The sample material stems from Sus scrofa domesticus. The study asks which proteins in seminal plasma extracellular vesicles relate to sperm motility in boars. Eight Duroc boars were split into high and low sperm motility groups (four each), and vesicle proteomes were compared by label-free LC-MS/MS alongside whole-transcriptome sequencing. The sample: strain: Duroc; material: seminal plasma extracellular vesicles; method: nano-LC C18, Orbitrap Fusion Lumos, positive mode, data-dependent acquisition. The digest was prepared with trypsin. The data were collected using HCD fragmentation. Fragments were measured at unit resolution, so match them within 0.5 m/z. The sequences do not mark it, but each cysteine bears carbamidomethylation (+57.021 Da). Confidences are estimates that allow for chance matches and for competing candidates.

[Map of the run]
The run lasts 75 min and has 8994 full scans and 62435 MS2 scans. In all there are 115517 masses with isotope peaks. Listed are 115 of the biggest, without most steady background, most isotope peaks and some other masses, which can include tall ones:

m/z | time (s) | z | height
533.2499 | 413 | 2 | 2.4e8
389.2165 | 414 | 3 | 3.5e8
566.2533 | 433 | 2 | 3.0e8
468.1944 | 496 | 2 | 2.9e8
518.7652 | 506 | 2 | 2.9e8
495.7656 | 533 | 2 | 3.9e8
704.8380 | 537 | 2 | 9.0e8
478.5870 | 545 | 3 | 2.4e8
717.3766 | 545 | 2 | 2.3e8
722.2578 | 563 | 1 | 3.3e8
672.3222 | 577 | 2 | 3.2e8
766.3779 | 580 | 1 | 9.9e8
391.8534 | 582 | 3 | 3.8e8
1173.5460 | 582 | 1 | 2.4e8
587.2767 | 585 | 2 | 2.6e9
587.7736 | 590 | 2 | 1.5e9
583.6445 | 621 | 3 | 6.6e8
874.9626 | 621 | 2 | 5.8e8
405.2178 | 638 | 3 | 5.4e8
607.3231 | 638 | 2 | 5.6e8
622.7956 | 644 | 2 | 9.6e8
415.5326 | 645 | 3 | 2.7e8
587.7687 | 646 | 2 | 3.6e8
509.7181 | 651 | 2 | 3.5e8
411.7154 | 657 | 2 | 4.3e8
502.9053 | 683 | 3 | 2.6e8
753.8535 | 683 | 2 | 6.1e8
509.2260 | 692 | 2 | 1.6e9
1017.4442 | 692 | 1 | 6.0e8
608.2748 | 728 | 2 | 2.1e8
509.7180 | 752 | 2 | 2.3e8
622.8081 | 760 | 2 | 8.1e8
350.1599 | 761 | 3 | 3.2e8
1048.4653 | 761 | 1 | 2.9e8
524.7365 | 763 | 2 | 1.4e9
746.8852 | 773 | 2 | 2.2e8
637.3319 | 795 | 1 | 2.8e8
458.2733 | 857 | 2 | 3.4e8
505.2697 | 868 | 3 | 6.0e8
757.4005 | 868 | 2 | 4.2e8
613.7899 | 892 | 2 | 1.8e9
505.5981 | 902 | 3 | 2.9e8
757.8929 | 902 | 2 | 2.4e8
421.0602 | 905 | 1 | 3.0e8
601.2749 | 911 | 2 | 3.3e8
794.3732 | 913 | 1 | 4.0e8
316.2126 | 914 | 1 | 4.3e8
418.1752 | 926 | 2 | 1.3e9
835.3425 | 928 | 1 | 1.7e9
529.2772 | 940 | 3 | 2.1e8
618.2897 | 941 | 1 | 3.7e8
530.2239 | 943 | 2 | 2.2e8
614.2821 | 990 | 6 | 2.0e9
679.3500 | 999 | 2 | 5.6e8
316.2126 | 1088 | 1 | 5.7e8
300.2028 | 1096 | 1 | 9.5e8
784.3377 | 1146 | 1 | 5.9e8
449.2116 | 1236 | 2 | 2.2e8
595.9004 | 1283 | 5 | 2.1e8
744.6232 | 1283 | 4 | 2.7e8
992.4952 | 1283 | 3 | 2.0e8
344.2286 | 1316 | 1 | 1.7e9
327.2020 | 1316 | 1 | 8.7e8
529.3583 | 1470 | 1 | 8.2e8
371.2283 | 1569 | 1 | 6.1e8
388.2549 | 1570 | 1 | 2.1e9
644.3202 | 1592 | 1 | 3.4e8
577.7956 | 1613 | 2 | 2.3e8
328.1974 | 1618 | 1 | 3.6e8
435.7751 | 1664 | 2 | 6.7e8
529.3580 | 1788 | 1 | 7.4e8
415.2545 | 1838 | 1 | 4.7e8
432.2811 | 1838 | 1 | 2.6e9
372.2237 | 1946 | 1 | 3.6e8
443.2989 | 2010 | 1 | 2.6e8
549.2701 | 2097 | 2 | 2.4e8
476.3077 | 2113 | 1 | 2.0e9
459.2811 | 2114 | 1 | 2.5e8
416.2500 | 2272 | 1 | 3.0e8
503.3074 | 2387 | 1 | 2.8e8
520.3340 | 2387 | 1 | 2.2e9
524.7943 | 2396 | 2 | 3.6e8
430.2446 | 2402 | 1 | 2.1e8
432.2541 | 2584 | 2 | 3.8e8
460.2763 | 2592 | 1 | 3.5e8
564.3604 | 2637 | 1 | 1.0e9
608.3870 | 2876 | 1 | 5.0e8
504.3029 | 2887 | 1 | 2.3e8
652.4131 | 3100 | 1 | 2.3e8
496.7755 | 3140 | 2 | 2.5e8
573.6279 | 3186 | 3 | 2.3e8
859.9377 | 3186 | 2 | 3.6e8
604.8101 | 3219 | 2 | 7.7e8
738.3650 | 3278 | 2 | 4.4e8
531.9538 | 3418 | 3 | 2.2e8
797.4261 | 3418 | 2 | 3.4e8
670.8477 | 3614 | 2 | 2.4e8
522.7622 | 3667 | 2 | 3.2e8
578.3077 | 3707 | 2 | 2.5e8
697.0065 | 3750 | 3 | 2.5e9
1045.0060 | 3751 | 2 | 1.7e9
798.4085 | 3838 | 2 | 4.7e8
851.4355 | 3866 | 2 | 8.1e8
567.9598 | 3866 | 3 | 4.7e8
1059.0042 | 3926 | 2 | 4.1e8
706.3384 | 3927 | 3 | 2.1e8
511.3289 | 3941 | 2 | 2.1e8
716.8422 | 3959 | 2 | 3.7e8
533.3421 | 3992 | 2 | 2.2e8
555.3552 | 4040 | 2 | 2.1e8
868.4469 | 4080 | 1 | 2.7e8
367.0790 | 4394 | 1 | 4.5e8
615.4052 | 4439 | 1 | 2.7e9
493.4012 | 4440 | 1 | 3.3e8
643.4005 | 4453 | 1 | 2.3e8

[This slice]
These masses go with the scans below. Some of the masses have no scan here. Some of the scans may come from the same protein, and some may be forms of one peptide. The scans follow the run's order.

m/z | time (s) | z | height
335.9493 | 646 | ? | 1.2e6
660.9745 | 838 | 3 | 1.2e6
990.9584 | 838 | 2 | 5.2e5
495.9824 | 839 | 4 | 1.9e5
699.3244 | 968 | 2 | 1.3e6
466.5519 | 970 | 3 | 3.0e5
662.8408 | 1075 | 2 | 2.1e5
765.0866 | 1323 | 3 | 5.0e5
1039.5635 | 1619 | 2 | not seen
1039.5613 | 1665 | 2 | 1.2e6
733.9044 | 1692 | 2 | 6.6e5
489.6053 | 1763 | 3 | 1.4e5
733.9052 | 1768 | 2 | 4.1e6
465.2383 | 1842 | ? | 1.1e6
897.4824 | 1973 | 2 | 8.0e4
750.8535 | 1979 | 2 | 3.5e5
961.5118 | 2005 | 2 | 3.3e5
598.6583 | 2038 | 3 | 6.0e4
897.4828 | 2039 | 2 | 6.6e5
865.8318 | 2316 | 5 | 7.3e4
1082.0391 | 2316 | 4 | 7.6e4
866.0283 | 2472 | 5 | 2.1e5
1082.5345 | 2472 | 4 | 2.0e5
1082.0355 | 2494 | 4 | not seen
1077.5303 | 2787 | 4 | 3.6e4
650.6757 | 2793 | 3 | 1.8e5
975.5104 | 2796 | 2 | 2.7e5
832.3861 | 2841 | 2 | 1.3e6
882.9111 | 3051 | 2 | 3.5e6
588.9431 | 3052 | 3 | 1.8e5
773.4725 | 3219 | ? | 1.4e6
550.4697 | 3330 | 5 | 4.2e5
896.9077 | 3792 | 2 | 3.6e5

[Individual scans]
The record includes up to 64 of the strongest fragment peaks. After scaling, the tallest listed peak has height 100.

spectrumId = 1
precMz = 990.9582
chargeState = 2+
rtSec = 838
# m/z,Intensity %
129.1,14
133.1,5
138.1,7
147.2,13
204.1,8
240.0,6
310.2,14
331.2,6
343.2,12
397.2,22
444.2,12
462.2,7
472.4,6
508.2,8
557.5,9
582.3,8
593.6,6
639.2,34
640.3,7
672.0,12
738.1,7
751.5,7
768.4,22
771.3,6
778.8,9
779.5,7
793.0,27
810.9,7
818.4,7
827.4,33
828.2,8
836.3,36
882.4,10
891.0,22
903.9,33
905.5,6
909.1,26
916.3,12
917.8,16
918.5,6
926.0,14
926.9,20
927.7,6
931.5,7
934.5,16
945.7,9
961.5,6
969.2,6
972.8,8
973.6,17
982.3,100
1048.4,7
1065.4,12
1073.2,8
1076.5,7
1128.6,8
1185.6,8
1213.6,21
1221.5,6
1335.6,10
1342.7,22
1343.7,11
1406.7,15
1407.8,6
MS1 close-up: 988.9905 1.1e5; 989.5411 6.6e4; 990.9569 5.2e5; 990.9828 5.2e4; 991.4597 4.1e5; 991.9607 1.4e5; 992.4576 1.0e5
Peak identities:
982.3: prec-H2O++
836.3: b15++
639.2: y6
827.4: b15-H2O++
793.0: b14++
1342.7: b11
397.2: y3
891.0: y15++
768.4: y7
1213.6: b10
934.5: y16++
1406.7: y12
129.1: y1-H2O
310.2: y2
147.2: y1
343.2: b3-H2O
444.2: b4-H2O
672.0: b11++
1065.4: y9
1343.7: b11 isotope
1335.6: y11
557.5: b5-H2O
1185.6: a10
508.2: y4-NH3
582.3: y5
1076.5: b9
1048.4: y9-NH3
462.2: b4
640.3: y6 isotope
810.9: y14++
905.5: y8
1221.5: y10
1407.8: y12 isotope
Possible peptides:
#1 ISCTIANRCHEGGQSYK - 99%
From: Fibronectin (FN1, A0A8D1VDG8)

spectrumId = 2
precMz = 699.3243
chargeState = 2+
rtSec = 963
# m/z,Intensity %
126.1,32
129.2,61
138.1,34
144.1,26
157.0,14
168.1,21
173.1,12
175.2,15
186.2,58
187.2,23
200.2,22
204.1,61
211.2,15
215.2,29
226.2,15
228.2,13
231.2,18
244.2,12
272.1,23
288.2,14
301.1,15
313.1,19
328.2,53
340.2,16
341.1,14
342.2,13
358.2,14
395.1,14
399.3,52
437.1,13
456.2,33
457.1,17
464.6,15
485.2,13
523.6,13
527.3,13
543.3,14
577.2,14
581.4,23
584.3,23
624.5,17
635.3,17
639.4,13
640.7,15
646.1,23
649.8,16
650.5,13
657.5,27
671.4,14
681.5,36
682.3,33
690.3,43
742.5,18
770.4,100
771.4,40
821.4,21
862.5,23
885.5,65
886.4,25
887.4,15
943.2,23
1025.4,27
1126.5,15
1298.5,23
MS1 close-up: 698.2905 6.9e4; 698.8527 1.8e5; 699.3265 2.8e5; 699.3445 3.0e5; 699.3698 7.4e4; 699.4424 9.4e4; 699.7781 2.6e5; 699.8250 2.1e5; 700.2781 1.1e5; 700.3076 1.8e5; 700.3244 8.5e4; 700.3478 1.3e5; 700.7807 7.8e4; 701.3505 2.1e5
Peak identities:
129.2: a2
690.3: prec-H2O++
1025.4: y8
862.5: y7
272.1: b3
1298.5: y11
821.4: b7
649.8: y11++
1126.5: y9
157.0: b2
577.2: y5
244.2: a3
Possible peptides:
#1 VGDTYERPKDSM - 99%
From: Fibronectin (FN1, A0A8D1VDG8)

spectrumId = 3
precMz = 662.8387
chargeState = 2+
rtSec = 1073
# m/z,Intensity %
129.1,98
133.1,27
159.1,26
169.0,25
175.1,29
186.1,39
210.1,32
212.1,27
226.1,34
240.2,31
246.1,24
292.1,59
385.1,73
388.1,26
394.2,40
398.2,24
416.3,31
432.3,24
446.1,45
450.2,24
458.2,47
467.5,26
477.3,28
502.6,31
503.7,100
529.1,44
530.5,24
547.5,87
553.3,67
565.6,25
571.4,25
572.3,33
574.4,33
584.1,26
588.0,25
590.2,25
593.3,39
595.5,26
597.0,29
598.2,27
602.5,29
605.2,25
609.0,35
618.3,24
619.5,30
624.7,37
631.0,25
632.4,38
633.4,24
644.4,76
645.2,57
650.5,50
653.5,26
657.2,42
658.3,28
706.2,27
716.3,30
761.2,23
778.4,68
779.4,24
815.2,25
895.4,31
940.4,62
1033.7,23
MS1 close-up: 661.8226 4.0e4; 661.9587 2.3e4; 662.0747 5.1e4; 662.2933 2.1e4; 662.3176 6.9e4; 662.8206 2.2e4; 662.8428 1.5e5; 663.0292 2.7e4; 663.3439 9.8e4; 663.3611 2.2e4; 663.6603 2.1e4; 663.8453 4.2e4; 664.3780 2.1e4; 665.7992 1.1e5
Peak identities:
385.1: b3
778.4: b7
940.4: y9
292.1: y2
650.5: b6
240.2: b2-NH3
450.2: y4
779.4: b7 isotope
1033.7: b10
Possible peptides:
#1 KQQPPAQPGTCI - 99%
From: Attractin (ATRN, A0A8D1E8W2)

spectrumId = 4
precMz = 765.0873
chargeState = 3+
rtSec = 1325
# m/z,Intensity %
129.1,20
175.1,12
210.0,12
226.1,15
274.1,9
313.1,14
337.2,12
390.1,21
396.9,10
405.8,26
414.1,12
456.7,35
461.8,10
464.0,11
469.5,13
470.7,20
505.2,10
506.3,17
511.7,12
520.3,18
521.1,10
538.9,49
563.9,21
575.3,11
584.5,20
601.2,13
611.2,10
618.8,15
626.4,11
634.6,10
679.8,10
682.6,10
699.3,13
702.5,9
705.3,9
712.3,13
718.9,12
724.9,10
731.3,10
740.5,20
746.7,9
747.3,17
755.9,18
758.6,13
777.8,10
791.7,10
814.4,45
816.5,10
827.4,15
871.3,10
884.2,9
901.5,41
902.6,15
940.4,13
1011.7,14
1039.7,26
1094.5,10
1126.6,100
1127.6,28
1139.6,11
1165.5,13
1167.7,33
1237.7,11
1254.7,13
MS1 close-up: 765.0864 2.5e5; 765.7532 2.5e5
Peak identities:
1126.6: y10
814.4: y7
901.5: y8
1167.7: b10
1127.6: y10 isotope
1039.7: y18++ or b9
390.1: y3
563.9: y10++
470.7: b8++
584.5: b10++
740.5: b13++
520.3: b9++
827.4: b7
902.6: y8 isotope
940.4: b8
699.3: b6 or y6-H2O
1254.7: y11
175.1: y1
414.1: b7++
505.2: y4
Possible peptides:
#1 SKRQAQQIVQPQSPLVDSQR - 99%
From: Fibronectin (FN1, A0A8D1VDG8)

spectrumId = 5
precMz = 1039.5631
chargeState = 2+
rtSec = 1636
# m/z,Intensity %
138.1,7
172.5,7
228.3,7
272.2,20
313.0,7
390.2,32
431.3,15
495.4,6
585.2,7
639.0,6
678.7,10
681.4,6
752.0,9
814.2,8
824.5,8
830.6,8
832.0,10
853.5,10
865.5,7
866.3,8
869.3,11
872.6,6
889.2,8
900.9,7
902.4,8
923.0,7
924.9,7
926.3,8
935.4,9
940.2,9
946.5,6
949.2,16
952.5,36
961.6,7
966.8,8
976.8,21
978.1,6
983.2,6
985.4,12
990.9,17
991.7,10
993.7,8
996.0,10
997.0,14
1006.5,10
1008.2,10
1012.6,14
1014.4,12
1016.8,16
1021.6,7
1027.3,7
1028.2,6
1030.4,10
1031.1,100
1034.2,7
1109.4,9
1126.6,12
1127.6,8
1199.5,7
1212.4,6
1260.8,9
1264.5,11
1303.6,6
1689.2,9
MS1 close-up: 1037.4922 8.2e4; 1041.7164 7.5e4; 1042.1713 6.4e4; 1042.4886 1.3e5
Against scan 4, the neutral mass is about 215.13 Da lighter. Recurring here: scan 4's y3, y7 and y10. Shifted by that mass: that scan's b10 to 952.5 (b8 here).
Peak identities:
952.5: b8
390.2: y3
1012.6: y9-NH3
1126.6: y10
1264.5: b11
1030.4: prec-H2O++
935.4: b8-NH3
1109.4: y10-NH3
814.2: y7
1127.6: y10 isotope
824.5: b7
1021.6: a9
961.6: y17++
681.4: b12++
Possible peptides:
#1 RQAQQIVQPQSPLVDSQR - 90%
From: Fibronectin (FN1, A0A8D1VDG8)

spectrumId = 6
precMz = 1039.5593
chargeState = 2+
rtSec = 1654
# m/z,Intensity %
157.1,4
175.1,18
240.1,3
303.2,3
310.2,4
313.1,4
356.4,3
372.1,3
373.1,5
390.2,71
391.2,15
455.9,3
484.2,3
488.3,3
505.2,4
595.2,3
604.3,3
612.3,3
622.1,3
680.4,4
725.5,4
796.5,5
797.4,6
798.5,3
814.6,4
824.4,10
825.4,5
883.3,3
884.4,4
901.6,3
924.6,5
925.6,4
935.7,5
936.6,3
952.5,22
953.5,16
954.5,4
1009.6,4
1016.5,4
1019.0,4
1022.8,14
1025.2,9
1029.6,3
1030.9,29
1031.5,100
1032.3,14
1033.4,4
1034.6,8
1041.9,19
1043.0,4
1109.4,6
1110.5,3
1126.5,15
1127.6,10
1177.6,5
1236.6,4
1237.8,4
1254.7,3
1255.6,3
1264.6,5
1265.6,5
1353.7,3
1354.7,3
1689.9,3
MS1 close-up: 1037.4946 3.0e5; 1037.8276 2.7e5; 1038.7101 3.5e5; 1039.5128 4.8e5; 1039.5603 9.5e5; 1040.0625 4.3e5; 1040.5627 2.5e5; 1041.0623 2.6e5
Same precursor as scan 5 and at about the same time. The peaks in common include that scan's b7, b8, b11, y3 and y10.
Peak identities:
390.2: y3
1030.9: prec-H2O++
952.5: b8
175.1: y1
953.5: b8 isotope
391.2: y3 isotope
1126.5: y10
824.4: b7
1127.6: y10 isotope
797.4: y7-NH3
924.6: a8
1264.6: b11
1265.6: b11 isotope
1177.6: b10
825.4: b7 isotope
1236.6: y11-H2O
505.2: y4
1237.8: y11-H2O isotope
725.5: b6
157.1: y1-H2O
884.4: y8-NH3
1353.7: y12
901.6: y8
1254.7: y11
484.2: b4
1029.6: y9
372.1: y3-H2O
1354.7: y12 isotope
604.3: y5
798.5: y7-NH3 isotope
612.3: b5
595.2: b5-NH3
303.2: y2
Possible peptides:
#1 RQAQQIVQPQSPLVDSQR - 99%
From: Fibronectin (FN1, A0A8D1VDG8)

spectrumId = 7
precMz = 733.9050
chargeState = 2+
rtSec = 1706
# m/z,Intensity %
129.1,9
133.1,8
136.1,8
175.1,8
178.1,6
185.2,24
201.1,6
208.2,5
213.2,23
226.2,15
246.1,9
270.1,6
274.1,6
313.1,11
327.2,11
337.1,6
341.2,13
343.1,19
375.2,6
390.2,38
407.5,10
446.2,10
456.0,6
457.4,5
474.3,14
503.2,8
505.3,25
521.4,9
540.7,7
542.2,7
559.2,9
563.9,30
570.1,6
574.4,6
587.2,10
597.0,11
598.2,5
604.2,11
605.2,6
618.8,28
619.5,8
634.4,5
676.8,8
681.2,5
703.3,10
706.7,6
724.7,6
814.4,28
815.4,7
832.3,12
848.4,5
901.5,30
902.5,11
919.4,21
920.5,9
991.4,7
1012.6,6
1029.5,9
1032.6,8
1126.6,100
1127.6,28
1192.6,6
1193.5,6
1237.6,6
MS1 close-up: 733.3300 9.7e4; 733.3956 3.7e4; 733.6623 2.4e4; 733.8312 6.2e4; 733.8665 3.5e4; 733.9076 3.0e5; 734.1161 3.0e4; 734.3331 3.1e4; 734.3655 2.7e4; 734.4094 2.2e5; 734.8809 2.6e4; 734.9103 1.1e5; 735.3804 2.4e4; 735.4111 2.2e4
Against scan 6, this peptide measures about 611.31 Da lighter. The peaks in common include scan 6's y1, y3, y4, y5, y8, y9 and y10. Shifted by that mass: scan 6's b7 to 213.2 (b2 here), b8 to 341.2 (b3 here).
Peak identities:
1126.6: y10
390.2: y3
901.5: y8
563.9: y10++
814.4: y7
1127.6: y10 isotope
618.8: y11-H2O++
505.3: y4
185.2: a2
213.2: b2
341.2: b3
604.2: y5
313.1: a3
902.5: y8 isotope
587.2: y5-NH3
1029.5: y9
175.1: y1
815.4: y7 isotope
1012.6: y9-NH3
605.2: y5 isotope
1237.6: y11-NH3
Possible peptides:
#1 IVQPQSPLVDSQR - 99%
From: Fibronectin (FN1, A0A8D1VDG8)

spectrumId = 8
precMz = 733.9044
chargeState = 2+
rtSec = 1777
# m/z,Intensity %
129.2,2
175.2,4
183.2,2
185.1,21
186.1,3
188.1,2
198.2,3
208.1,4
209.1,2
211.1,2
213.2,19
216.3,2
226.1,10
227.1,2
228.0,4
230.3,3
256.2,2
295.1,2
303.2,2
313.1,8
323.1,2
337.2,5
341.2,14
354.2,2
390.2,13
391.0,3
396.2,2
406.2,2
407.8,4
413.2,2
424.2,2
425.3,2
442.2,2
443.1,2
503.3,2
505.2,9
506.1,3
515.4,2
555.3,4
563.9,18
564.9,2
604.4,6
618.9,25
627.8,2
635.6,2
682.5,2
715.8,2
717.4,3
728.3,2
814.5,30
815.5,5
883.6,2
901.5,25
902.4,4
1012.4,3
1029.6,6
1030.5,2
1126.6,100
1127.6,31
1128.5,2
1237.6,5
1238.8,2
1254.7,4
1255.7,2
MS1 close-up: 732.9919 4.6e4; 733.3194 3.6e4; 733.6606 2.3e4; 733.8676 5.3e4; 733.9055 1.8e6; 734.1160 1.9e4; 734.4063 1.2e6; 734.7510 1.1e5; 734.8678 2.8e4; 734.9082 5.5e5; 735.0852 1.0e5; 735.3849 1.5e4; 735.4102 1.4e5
Same precursor as scan 7. Recurring here: scan 7's y3, y4, y5, y7, y8, y9, y10 and y10++.
Peak identities:
1126.6: y10
1127.6: y10 isotope
814.5: y7
901.5: y8
618.9: y11-H2O++
185.1: a2
213.2: b2
563.9: y10++
341.2: b3
390.2: y3
505.2: y4
313.1: a3
604.4: y5
1029.6: y9
1237.6: y11-NH3
815.5: y7 isotope
1254.7: y11
175.2: y1
407.8: y7++
902.4: y8 isotope
717.4: y6
1012.4: y9-NH3
391.0: y3 isotope
506.1: y4 isotope
1030.5: y9 isotope
442.2: y8-H2O++
1238.8: y11-NH3 isotope
515.4: y9++
303.2: y2
1255.7: y11 isotope
Possible peptides:
#1 IVQPQSPLVDSQR - 99%
From: Fibronectin (FN1, A0A8D1VDG8)

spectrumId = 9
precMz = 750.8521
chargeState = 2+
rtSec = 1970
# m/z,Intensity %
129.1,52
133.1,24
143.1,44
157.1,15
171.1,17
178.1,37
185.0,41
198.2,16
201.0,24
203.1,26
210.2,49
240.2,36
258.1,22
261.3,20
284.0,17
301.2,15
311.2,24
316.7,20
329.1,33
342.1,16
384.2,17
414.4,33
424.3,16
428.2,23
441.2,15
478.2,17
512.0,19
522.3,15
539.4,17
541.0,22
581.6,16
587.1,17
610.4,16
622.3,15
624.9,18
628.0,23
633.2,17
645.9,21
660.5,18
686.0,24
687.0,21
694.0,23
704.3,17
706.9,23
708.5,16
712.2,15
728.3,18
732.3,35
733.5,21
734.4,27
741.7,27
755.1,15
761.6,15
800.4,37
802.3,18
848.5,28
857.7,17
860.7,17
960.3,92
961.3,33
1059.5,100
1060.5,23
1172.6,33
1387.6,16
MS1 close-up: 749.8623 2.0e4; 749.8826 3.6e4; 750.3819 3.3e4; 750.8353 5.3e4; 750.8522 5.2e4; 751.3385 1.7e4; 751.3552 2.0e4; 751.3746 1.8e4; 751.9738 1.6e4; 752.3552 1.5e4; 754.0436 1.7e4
Peak identities:
1059.5: y9
960.3: y8
143.1: a2
800.4: y7
240.2: b3-H2O
1172.6: y10
329.1: b4
961.3: y8 isotope
311.2: b4-H2O
1060.5: y9 isotope
258.1: b3
802.3: b8
587.1: y10++
171.1: b2
539.4: y5
1387.6: y13
424.3: b5-H2O
522.3: y5-NH3
622.3: y11++
157.1: y1-H2O
301.2: a4 or y3-H2O
Possible peptides:
#1 LGSALVCTCYGGSR - 99%
From: Fibronectin (FN1, A0A8D1VDG8)

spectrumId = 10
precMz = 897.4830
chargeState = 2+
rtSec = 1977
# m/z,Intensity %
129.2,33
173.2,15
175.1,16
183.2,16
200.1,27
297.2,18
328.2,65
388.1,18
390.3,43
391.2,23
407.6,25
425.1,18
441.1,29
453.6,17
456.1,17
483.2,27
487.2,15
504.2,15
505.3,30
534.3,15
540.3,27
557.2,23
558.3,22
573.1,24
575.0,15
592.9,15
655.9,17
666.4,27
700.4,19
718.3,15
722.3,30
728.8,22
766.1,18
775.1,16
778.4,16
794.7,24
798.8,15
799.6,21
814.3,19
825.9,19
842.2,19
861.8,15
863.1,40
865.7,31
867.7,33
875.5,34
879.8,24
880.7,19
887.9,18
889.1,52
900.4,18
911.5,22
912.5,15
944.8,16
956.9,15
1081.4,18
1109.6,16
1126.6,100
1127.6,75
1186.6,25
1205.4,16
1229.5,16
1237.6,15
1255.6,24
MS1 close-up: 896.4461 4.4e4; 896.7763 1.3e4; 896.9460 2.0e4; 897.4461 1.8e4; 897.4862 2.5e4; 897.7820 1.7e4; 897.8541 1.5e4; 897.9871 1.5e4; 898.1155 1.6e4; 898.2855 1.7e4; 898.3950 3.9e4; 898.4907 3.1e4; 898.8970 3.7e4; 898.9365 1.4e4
Relative to scan 6, this peptide measures about 284.15 Da lighter. Recurring here: scan 6's y1, y3, y4 and y10. Shifted by that mass: that scan's b4 to 200.1 (b2 here), b5 to 328.2 (b3 here), b6 to 441.1 (b4 here), b7 to 540.3 (b5 here).
Peak identities:
1126.6: y10
1127.6: y10 isotope
328.2: b3
390.3: y3
875.5: b8-H2O
505.3: y4
441.1: b4
540.3: b5
200.1: b2
183.2: b2-NH3
175.1: y1
1109.6: y10-NH3
1237.6: y11-NH3
Possible peptides:
#1 AQQIVQPQSPLVDSQR - 99%
From: Fibronectin (FN1, A0A8D1VDG8)

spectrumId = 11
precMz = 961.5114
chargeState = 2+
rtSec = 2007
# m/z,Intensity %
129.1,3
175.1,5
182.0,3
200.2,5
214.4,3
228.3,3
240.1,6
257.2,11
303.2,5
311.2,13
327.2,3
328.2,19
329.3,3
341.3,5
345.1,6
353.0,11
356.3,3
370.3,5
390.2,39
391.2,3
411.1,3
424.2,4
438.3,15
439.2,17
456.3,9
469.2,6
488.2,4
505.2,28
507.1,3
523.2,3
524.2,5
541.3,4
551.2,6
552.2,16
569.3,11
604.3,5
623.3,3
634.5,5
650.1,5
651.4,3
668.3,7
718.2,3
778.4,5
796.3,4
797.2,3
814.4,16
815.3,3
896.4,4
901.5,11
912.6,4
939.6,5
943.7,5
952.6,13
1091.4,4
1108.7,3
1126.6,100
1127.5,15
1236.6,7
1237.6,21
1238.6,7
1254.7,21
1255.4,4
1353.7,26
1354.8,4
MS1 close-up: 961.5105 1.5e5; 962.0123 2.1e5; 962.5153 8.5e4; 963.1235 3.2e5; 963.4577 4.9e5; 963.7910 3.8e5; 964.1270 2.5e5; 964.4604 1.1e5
Compared with scan 10, this peptide measures about 128.06 Da heavier. Recurring here: scan 10's y1, y3, y4 and y10. Moved by the same mass: scan 10's b2 to 328.2 (b3 here), b3 to 456.3 (b4 here), b4 to 569.3 (b5 here), b5 to 668.3 (b6 here).
Peak identities:
1126.6: y10
390.2: y3
505.2: y4
1353.7: y12
1254.7: y11
1237.6: y11-NH3
328.2: b3
439.2: b4-NH3
552.2: b5-NH3
814.4: y7
438.3: b4-H2O
1127.5: y10 isotope
952.6: prec-H2O++
311.2: b3-NH3
901.5: y8
569.3: b5
456.3: b4
668.3: b6
1236.6: y11-H2O
1238.6: y11-NH3 isotope
551.2: b5-H2O
778.4: b7-H2O
200.2: b2
303.2: y2
175.1: y1
604.3: y5
1354.8: y12 isotope
488.2: y4-NH3
541.3: a5
651.4: b6-NH3
815.3: y7 isotope
391.2: y3 isotope
182.0: b2-H2O
Possible peptides:
#1 QAQQIVQPQSPLVDSQR - 99%
From: Fibronectin (FN1, A0A8D1VDG8)

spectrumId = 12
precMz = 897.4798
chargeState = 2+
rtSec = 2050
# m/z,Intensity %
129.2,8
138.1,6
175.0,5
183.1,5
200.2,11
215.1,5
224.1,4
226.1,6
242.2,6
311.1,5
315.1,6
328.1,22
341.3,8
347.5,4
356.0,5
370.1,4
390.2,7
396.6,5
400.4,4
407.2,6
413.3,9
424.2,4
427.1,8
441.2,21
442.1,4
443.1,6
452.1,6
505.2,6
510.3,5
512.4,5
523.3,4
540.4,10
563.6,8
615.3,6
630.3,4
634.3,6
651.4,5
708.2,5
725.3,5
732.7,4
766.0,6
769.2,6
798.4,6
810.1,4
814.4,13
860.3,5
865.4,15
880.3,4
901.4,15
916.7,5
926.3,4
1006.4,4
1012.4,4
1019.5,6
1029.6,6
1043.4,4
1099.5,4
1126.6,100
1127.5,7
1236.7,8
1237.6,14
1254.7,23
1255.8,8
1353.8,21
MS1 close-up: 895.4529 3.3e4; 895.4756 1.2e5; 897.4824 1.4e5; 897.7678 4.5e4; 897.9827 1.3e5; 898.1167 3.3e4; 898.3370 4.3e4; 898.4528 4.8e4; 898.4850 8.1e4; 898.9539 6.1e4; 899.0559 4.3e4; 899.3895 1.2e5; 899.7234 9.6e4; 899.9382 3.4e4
The same precursor as scan 10. The peaks in common include that scan's b2, b3, b4, b5, y1, y3, y4 and y10.
Peak identities:
1126.6: y10
1254.7: y11
328.1: b3
1353.8: y12
441.2: b4
901.4: y8
865.4: a8
1237.6: y11-NH3
814.4: y7
200.2: b2
540.4: b5
413.3: a4
1236.7: y11-H2O
1255.8: y11 isotope
390.2: y3
1127.5: y10 isotope
505.2: y4
1029.6: y9
175.0: y1
512.4: a5
651.4: b6-NH3
183.1: b2-NH3
311.1: b3-NH3
523.3: b5-NH3
1012.4: y9-NH3
424.2: b4-NH3
442.1: b4 isotope
Possible peptides:
#1 AQQIVQPQSPLVDSQR - 99%
From: Fibronectin (FN1, A0A8D1VDG8)

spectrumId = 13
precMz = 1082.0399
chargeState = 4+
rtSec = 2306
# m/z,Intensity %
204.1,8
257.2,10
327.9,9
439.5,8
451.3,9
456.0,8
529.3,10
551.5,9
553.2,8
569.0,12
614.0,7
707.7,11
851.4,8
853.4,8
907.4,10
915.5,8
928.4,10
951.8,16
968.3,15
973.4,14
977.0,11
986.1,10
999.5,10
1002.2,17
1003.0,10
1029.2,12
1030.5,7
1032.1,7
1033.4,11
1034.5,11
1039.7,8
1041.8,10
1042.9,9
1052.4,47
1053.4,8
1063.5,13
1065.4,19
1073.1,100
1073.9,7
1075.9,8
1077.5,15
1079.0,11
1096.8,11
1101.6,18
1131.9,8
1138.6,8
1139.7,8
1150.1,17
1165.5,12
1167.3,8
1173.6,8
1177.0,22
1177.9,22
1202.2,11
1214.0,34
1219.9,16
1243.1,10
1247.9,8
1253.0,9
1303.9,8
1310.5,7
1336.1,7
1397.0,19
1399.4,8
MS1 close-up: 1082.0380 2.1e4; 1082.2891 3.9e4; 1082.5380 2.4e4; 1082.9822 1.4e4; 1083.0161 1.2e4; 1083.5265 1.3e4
Peak identities:
1073.1: y26+++
1177.0: y29+++
1065.4: b19++
1397.0: y22++
1101.6: y8
1219.9: y30+++
1077.5: prec-H2O++++
973.4: y7
569.0: b5
551.5: y8++
327.9: b3
1399.4: y35+++
1173.6: b21++
456.0: b4
Possible peptides:
#1 QAQQIVQPQSPLVDSQRKPGCYDNGKHYQINQQWER at M+1 - 45%
#2 QAQQIVQPQSPLVDSQRKPGCYDN[Deamidated]GKHYQINQQWER - 25%
#3 anything else - 30%
From: Fibronectin (FN1, A0A8D1VDG8), if the peptide is right

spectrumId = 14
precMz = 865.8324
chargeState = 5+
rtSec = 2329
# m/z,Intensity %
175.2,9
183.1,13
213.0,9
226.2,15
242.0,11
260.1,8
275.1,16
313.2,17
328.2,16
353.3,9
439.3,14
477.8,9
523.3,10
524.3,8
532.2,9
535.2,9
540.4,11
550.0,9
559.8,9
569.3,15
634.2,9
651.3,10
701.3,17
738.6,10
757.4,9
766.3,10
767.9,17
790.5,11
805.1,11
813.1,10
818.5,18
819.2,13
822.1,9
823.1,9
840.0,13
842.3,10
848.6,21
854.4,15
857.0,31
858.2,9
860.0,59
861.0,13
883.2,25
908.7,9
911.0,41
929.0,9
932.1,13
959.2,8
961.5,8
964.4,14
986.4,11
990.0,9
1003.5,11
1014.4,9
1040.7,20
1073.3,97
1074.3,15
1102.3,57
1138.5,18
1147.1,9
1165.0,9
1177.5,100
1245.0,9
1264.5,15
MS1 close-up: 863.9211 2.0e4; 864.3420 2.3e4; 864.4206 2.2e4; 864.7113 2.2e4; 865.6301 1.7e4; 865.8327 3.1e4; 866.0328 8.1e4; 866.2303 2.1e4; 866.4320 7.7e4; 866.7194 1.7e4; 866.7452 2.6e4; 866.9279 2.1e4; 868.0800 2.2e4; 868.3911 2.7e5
Peak identities:
1073.3: y26+++
860.0: y20+++ or y6
1102.3: y27+++
1040.7: y25+++
701.3: y10++
328.2: b3
569.3: b5
1264.5: y9
183.1: b2-NH3
1003.5: b9-H2O
651.3: b6-NH3
990.0: y15++
175.2: y1
1147.1: y18++
Possible peptides:
#1 QAQQIVQPQSPLVDSQRKPGCYDNGKHYQINQQWER at M+1 - 85%
#2 anything else - 15%
From: Fibronectin (FN1, A0A8D1VDG8)

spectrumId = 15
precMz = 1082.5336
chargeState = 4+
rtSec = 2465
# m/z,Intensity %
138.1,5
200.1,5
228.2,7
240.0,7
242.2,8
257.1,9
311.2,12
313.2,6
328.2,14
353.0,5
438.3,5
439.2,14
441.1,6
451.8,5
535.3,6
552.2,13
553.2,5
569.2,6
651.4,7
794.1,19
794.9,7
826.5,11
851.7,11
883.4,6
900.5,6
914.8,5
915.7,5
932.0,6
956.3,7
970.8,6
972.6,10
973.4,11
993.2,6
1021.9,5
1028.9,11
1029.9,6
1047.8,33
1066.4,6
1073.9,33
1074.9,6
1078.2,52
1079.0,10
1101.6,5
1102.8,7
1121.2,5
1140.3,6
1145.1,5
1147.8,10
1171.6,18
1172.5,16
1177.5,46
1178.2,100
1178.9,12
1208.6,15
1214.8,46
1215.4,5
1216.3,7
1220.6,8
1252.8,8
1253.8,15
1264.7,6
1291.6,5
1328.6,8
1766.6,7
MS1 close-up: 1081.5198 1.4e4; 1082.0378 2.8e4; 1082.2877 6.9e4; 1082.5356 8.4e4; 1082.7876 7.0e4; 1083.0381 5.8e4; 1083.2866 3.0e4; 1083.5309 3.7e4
Peak identities:
1177.5: y29+++
794.1: y12++
1171.6: y29-H2O+++ or y29-NH3+++
439.2: b4-NH3
328.2: b3
552.2: b5-NH3
311.2: b3-NH3
851.7: y13++
973.4: y7
1147.8: y18++
651.4: b6-NH3
1264.7: y9
932.0: y22+++
569.2: b5
553.2: b5-NH3 isotope
1145.1: y28+++
1101.6: y8
200.1: b2
Possible peptides:
#1 QAQQIVQPQSPLVDSQRKPGCYDN[Deamidated]GKHYQINQQWER at M+2 - 85%
#2 anything else - 15%
From: Fibronectin (FN1, A0A8D1VDG8)

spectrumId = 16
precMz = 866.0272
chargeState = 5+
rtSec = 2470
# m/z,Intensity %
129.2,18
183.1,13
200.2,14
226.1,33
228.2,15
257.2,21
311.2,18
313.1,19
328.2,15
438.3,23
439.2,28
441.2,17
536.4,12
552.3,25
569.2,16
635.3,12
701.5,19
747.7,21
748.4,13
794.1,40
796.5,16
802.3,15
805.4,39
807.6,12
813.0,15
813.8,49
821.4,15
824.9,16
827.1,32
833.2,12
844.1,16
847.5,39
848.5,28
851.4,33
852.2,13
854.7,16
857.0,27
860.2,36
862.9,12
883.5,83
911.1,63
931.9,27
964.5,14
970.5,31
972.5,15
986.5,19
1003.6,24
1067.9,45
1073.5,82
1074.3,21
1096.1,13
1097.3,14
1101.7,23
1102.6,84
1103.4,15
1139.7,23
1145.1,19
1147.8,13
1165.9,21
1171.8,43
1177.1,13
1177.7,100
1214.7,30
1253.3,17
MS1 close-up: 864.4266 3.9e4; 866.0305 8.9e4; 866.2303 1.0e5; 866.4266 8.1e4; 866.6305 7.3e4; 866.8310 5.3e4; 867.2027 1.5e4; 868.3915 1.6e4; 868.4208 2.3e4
Peak identities:
1177.7: y29+++ or a11
1102.6: y27+++
1073.5: y26+++
794.1: y12++
860.2: y6 or y20+++
851.4: y13++
970.5: y23+++
439.2: b4-NH3
931.9: y22+++
552.3: b5-NH3
1003.6: b9-H2O or y24+++
438.3: b4-H2O
1101.7: y8
701.5: y10++
1145.1: y28+++
311.2: b3-NH3
1253.3: y31+++
569.2: b5
796.5: b7
328.2: b3
200.2: b2
1147.8: y18++
183.1: b2-NH3
Possible peptides:
#1 QAQQIVQPQSPLVDSQRKPGCYDN[Deamidated]GKHYQINQQWER at M+1 - 85%
#2 anything else - 15%
From: Fibronectin (FN1, A0A8D1VDG8)

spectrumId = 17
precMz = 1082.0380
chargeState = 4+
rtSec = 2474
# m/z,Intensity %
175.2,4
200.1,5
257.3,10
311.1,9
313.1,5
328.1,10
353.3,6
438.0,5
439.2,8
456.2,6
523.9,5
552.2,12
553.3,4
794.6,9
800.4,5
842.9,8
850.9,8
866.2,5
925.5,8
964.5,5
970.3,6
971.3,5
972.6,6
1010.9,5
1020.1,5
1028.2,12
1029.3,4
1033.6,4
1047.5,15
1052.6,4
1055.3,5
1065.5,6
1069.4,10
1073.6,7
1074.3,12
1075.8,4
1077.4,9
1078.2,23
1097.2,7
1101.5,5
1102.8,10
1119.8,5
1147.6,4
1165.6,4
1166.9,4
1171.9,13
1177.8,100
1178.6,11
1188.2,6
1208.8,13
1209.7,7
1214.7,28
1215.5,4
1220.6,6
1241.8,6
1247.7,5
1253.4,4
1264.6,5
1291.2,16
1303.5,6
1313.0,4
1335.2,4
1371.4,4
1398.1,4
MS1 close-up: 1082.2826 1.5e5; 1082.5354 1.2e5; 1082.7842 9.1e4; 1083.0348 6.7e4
Peak identities:
1177.8: a11
552.2: b5-NH3
328.1: b3
311.1: b3-NH3
1077.4: prec-H2O++++
439.2: b4-NH3
850.9: y13++
456.2: b4
200.1: b2
1264.6: y9
1247.7: y9-NH3
1101.5: y8
553.3: b5-NH3 isotope
175.2: y1
1398.1: b25++
Possible peptides:
#1 QAQQIVQPQSPLVDSQRKPGCYDNGKHYQINQQWER at M+1 - 75%
#2 anything else - 25%
From: Fibronectin (FN1, A0A8D1VDG8), if the peptide is right

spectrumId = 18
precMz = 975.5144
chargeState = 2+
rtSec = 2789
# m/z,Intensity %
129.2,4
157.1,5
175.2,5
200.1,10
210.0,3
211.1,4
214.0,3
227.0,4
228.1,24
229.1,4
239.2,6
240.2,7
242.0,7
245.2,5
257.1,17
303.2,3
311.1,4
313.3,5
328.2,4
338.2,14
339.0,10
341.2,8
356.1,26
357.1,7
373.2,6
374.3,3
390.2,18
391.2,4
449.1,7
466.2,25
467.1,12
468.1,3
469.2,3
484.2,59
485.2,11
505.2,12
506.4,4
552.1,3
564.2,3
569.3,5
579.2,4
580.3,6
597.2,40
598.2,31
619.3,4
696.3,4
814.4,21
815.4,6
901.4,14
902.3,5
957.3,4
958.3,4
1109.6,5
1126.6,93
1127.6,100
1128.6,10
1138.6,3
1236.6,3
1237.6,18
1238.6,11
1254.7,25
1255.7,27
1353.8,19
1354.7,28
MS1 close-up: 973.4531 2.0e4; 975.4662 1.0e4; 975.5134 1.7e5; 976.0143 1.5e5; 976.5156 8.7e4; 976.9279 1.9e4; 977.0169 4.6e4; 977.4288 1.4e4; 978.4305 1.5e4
Against scan 11, this peptide measures about 28.01 Da heavier. Shared peaks include that scan's y2, y3, y4, y7, y8, y10, y11 and y12. Moved by the same mass: that scan's b2 to 228.1, b3 to 356.1, b4 to 484.2, b5 to 597.2, b6 to 696.3.
Peak identities:
1126.6: y10
484.2: b4
597.2: b5
356.1: b3
466.2: b4-H2O
1254.7: y11
228.1: b2
814.4: y7
1353.8: y12
1237.6: y11-NH3
390.2: y3
901.4: y8
338.2: b3-H2O
505.2: y4
485.2: b4 isotope
1238.6: y11-NH3 isotope
200.1: a2
357.1: b3 isotope
373.2: y3-NH3
580.3: b5-NH3
815.4: y7 isotope
1109.6: y10-NH3
569.3: a5
175.2: y1
902.3: y8 isotope
328.2: a3
211.1: b2-NH3
579.2: b5-H2O
506.4: y4 isotope
391.2: y3 isotope
696.3: b6
210.0: b2-H2O
1236.6: y11-H2O
303.2: y2
Possible peptides:
#1 [Formyl]-QAQQIVQPQSPLVDSQR - 85%
#2 anything else - 15%
From: Fibronectin (FN1, A0A8D1VDG8)

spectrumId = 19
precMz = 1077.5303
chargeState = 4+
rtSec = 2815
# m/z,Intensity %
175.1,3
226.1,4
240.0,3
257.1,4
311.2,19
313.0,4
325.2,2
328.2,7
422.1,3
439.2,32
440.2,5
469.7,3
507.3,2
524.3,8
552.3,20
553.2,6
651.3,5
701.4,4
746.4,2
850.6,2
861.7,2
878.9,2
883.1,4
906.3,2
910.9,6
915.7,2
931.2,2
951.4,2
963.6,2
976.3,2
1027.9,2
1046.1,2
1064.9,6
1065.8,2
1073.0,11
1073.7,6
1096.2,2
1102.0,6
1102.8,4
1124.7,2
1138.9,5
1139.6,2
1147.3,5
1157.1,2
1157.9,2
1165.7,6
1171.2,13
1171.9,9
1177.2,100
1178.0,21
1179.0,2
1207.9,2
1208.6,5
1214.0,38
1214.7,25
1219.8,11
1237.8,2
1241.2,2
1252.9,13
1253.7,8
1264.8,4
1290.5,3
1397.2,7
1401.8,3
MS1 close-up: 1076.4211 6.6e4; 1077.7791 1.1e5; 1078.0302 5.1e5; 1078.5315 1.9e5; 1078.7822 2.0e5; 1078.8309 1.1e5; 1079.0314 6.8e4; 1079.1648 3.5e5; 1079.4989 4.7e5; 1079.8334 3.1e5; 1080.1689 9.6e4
Peak identities:
1177.2: y29+++
1214.0: y30-H2O+++ or y30-NH3+++
439.2: b4
552.3: b5
311.2: b3
1171.2: y29-H2O+++
1252.9: y31+++
1219.8: y30+++
524.3: a5
553.2: b5 isotope
440.2: b4 isotope
651.3: b6
1147.3: y18++
1264.8: y9
175.1: y1
1401.8: y10
746.4: y5
Possible peptides:
#1 [Gln->pyro-Glu]-QAQQIVQPQSPLVDSQRKPGCYDNGKHYQINQQWER - 90%
From: Fibronectin (FN1, A0A8D1VDG8)

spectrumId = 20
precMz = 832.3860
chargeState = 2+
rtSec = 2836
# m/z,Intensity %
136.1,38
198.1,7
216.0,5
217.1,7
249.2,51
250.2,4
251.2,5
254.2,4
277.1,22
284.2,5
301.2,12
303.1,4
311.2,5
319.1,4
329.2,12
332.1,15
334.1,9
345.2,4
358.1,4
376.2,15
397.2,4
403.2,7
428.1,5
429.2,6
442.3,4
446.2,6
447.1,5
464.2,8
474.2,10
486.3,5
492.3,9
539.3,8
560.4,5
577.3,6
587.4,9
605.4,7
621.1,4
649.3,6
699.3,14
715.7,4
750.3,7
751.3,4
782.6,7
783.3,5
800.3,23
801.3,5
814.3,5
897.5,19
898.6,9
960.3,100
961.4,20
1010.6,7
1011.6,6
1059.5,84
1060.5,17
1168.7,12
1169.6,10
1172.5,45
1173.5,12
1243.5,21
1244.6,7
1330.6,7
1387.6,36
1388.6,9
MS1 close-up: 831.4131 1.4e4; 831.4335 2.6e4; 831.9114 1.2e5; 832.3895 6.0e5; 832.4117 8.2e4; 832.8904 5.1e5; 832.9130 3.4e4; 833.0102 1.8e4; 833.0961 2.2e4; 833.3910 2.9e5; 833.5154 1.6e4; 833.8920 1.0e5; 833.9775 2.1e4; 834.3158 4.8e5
Against scan 9, this peptide measures about 163.07 Da heavier. Recurring here: that scan's y5, y7, y8, y9, y10 and y13. Shifted by that mass: scan 9's b2 to 334.1 (b3 here), b4 to 492.3 (b5 here).
Peak identities:
960.3: y8
1059.5: y9
249.2: a2
1172.5: y10
1387.6: y13
800.3: y7
277.1: b2
1243.5: y11
961.4: y8 isotope
1060.5: y9 isotope
376.2: y4
699.3: y6
1173.5: y10 isotope
301.2: y3-H2O
474.2: b5-H2O
492.3: b5
1388.6: y13 isotope
334.1: b3
539.3: y5
464.2: a5
1330.6: y12
605.4: b6
403.2: b4-H2O
1244.6: y11 isotope
577.3: a6
801.3: y7 isotope
783.3: y7-NH3
319.1: y3
358.1: y4-H2O
Possible peptides:
#1 YLGSALVCTCYGGSR - 99%
From: Fibronectin (FN1, A0A8D1VDG8)

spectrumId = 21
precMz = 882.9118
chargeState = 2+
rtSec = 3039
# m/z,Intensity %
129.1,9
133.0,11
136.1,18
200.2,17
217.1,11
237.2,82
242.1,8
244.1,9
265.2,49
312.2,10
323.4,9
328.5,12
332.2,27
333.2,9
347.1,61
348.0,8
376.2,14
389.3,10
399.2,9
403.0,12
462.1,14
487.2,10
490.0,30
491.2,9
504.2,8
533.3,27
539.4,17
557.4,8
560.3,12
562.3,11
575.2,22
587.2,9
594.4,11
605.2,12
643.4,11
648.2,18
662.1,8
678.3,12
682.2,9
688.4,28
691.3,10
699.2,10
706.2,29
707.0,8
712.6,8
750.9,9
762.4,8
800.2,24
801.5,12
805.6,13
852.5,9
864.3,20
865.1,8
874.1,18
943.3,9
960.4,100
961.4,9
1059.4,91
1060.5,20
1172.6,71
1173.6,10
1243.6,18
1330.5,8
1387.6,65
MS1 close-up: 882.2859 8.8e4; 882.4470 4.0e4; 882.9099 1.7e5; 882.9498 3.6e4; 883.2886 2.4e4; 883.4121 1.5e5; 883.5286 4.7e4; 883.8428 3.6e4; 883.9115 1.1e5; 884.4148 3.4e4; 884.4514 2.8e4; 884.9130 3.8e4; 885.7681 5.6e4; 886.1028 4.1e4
Compared with scan 20, the neutral mass is about 101.05 Da heavier. Shared peaks include scan 20's y6, y7, y8, y9, y10, y11, y12 and y13. Shifted by that mass: that scan's b6 to 706.2 (b7 here).
Peak identities:
960.4: y8
1059.4: y9
237.2: a2
1172.6: y10
1387.6: y13
265.2: b2
706.2: b7
688.4: b7-H2O
800.2: y7
575.2: b6-H2O
1060.5: y9 isotope
136.1: imm. Y
1243.6: y11
874.1: prec-H2O++
539.4: y5
376.2: y4
805.6: b8
678.3: a7
1173.6: y10 isotope
699.2: y6
682.2: y6-NH3
961.4: y8 isotope
244.1: y2-H2O
943.3: y8-NH3
750.9: y14++
1330.5: y12
504.2: b5-H2O
707.0: b7 isotope
Possible peptides:
#1 TYLGSALVCTCYGGSR - 99%
From: Fibronectin (FN1, A0A8D1VDG8)

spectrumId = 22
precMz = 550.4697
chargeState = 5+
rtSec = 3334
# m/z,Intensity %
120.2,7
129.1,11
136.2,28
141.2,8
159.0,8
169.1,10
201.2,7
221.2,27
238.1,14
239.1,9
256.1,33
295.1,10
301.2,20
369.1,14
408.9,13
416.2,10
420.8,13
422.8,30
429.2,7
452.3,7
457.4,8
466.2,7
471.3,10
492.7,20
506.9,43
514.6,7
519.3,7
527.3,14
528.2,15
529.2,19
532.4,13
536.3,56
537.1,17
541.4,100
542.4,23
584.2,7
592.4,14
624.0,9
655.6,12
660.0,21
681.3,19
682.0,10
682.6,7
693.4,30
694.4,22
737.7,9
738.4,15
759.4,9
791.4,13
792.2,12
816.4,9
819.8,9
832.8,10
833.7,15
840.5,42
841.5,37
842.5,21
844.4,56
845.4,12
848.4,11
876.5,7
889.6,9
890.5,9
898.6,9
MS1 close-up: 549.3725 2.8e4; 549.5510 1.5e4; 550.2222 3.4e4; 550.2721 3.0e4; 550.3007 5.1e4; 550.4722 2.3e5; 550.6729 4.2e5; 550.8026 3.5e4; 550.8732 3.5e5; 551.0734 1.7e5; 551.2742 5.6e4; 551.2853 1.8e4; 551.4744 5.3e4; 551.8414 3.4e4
Peak identities: none
Possible peptides: no peptide assigned

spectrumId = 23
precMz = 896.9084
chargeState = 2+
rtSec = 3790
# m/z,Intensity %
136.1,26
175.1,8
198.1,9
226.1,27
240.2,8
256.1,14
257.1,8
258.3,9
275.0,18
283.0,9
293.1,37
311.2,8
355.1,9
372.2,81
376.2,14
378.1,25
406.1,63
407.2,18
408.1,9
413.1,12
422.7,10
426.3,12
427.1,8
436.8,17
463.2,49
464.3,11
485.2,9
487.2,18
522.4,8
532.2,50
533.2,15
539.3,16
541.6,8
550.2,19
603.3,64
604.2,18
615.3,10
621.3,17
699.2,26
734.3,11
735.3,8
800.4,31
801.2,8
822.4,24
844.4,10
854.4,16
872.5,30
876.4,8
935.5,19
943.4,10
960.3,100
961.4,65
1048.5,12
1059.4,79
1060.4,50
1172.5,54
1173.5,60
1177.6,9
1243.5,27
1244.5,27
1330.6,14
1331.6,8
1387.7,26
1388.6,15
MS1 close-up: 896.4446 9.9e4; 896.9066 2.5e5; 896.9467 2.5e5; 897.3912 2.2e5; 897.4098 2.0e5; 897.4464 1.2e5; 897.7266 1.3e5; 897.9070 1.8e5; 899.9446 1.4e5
Relative to scan 21, the neutral mass is about 27.99 Da heavier. The peaks in common include that scan's y6, y7, y8, y9, y10, y11, y12 and y13. Moved by the same mass: scan 21's b2 to 293.1, b7 to 734.3.
Peak identities:
960.3: y8
1059.4: y9
961.4: y8 isotope
603.3: b6-H2O
406.1: b3
1172.5: y10
532.2: b5-H2O
1060.4: y9 isotope
463.2: b4
293.1: b2
800.4: y7
1243.5: y11
699.2: y6
136.1: imm. Y
1387.7: y13
378.1: a3
550.2: b5
604.2: b6-H2O isotope
275.0: b2-H2O
407.2: b3 isotope
621.3: b6
539.3: y5
533.2: b5-H2O isotope
1388.6: y13 isotope
376.2: y4
1330.6: y12
464.3: b4 isotope
734.3: b7
1331.6: y12 isotope
175.1: y1
801.2: y7 isotope
Possible peptides:
#1 [Formyl]-TYLGSALVCTCYGGSR - 90%
From: Fibronectin (FN1, A0A8D1VDG8)

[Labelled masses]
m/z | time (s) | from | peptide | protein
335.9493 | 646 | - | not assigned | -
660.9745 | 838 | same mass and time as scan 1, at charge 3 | ISCTIANRCHEGGQSYK | FN1
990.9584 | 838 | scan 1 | ISCTIANRCHEGGQSYK | FN1
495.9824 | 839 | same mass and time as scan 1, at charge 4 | ISCTIANRCHEGGQSYK | FN1
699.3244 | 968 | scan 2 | VGDTYERPKDSM | FN1
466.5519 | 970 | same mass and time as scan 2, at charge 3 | VGDTYERPKDSM | FN1
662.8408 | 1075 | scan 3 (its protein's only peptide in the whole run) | KQQPPAQPGTCI | ATRN (rests on one peptide)
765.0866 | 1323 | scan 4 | SKRQAQQIVQPQSPLVDSQR | FN1
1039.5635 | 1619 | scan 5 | RQAQQIVQPQSPLVDSQR | FN1
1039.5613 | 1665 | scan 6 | RQAQQIVQPQSPLVDSQR | FN1
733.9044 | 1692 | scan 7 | IVQPQSPLVDSQR | FN1
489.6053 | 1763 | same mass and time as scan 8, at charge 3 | IVQPQSPLVDSQR | FN1
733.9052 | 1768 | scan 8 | IVQPQSPLVDSQR | FN1
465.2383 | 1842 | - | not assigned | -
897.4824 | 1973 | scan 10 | AQQIVQPQSPLVDSQR | FN1
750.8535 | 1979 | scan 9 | LGSALVCTCYGGSR | FN1
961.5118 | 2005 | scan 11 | QAQQIVQPQSPLVDSQR | FN1
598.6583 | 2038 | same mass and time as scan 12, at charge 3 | AQQIVQPQSPLVDSQR | FN1
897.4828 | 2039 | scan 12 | AQQIVQPQSPLVDSQR | FN1
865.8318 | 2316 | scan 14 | QAQQIVQPQSPLVDSQRKPGCYDNGKHYQINQQWER at M+1 | FN1
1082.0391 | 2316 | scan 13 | QAQQIVQPQSPLVDSQRKPGCYDNGKHYQINQQWER at M+1 (only a guess) | FN1, if the peptide is right
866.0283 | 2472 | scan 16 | QAQQIVQPQSPLVDSQRKPGCYDN[Deamidated]GKHYQINQQWER at M+1 | FN1
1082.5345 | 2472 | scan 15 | QAQQIVQPQSPLVDSQRKPGCYDN[Deamidated]GKHYQINQQWER at M+2 | FN1
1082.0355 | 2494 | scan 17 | QAQQIVQPQSPLVDSQRKPGCYDNGKHYQINQQWER at M+1 (uncertain) | FN1, if the peptide is right
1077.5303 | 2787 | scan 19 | [Gln->pyro-Glu]-QAQQIVQPQSPLVDSQRKPGCYDNGKHYQINQQWER | FN1
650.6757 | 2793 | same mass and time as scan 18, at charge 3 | [Formyl]-QAQQIVQPQSPLVDSQR | FN1
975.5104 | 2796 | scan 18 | [Formyl]-QAQQIVQPQSPLVDSQR | FN1
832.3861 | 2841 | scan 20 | YLGSALVCTCYGGSR | FN1
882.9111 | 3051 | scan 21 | TYLGSALVCTCYGGSR | FN1
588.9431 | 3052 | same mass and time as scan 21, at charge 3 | TYLGSALVCTCYGGSR | FN1
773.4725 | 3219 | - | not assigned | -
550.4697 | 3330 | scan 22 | not assigned | -
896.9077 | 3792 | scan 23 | [Formyl]-TYLGSALVCTCYGGSR | FN1

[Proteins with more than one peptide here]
- Scans 1, 2, 4, 5, 6, 7, 8, 9, 10, 11, 12, 14, 15, 16, 18, 19, 20, 21 and 23: 11 peptides of Fibronectin (FN1, A0A8D1VDG8). These scans cover residues 29-83, 108-119 and 133-149 of its 2478 residues. Scans 13 and 17 may belong here too.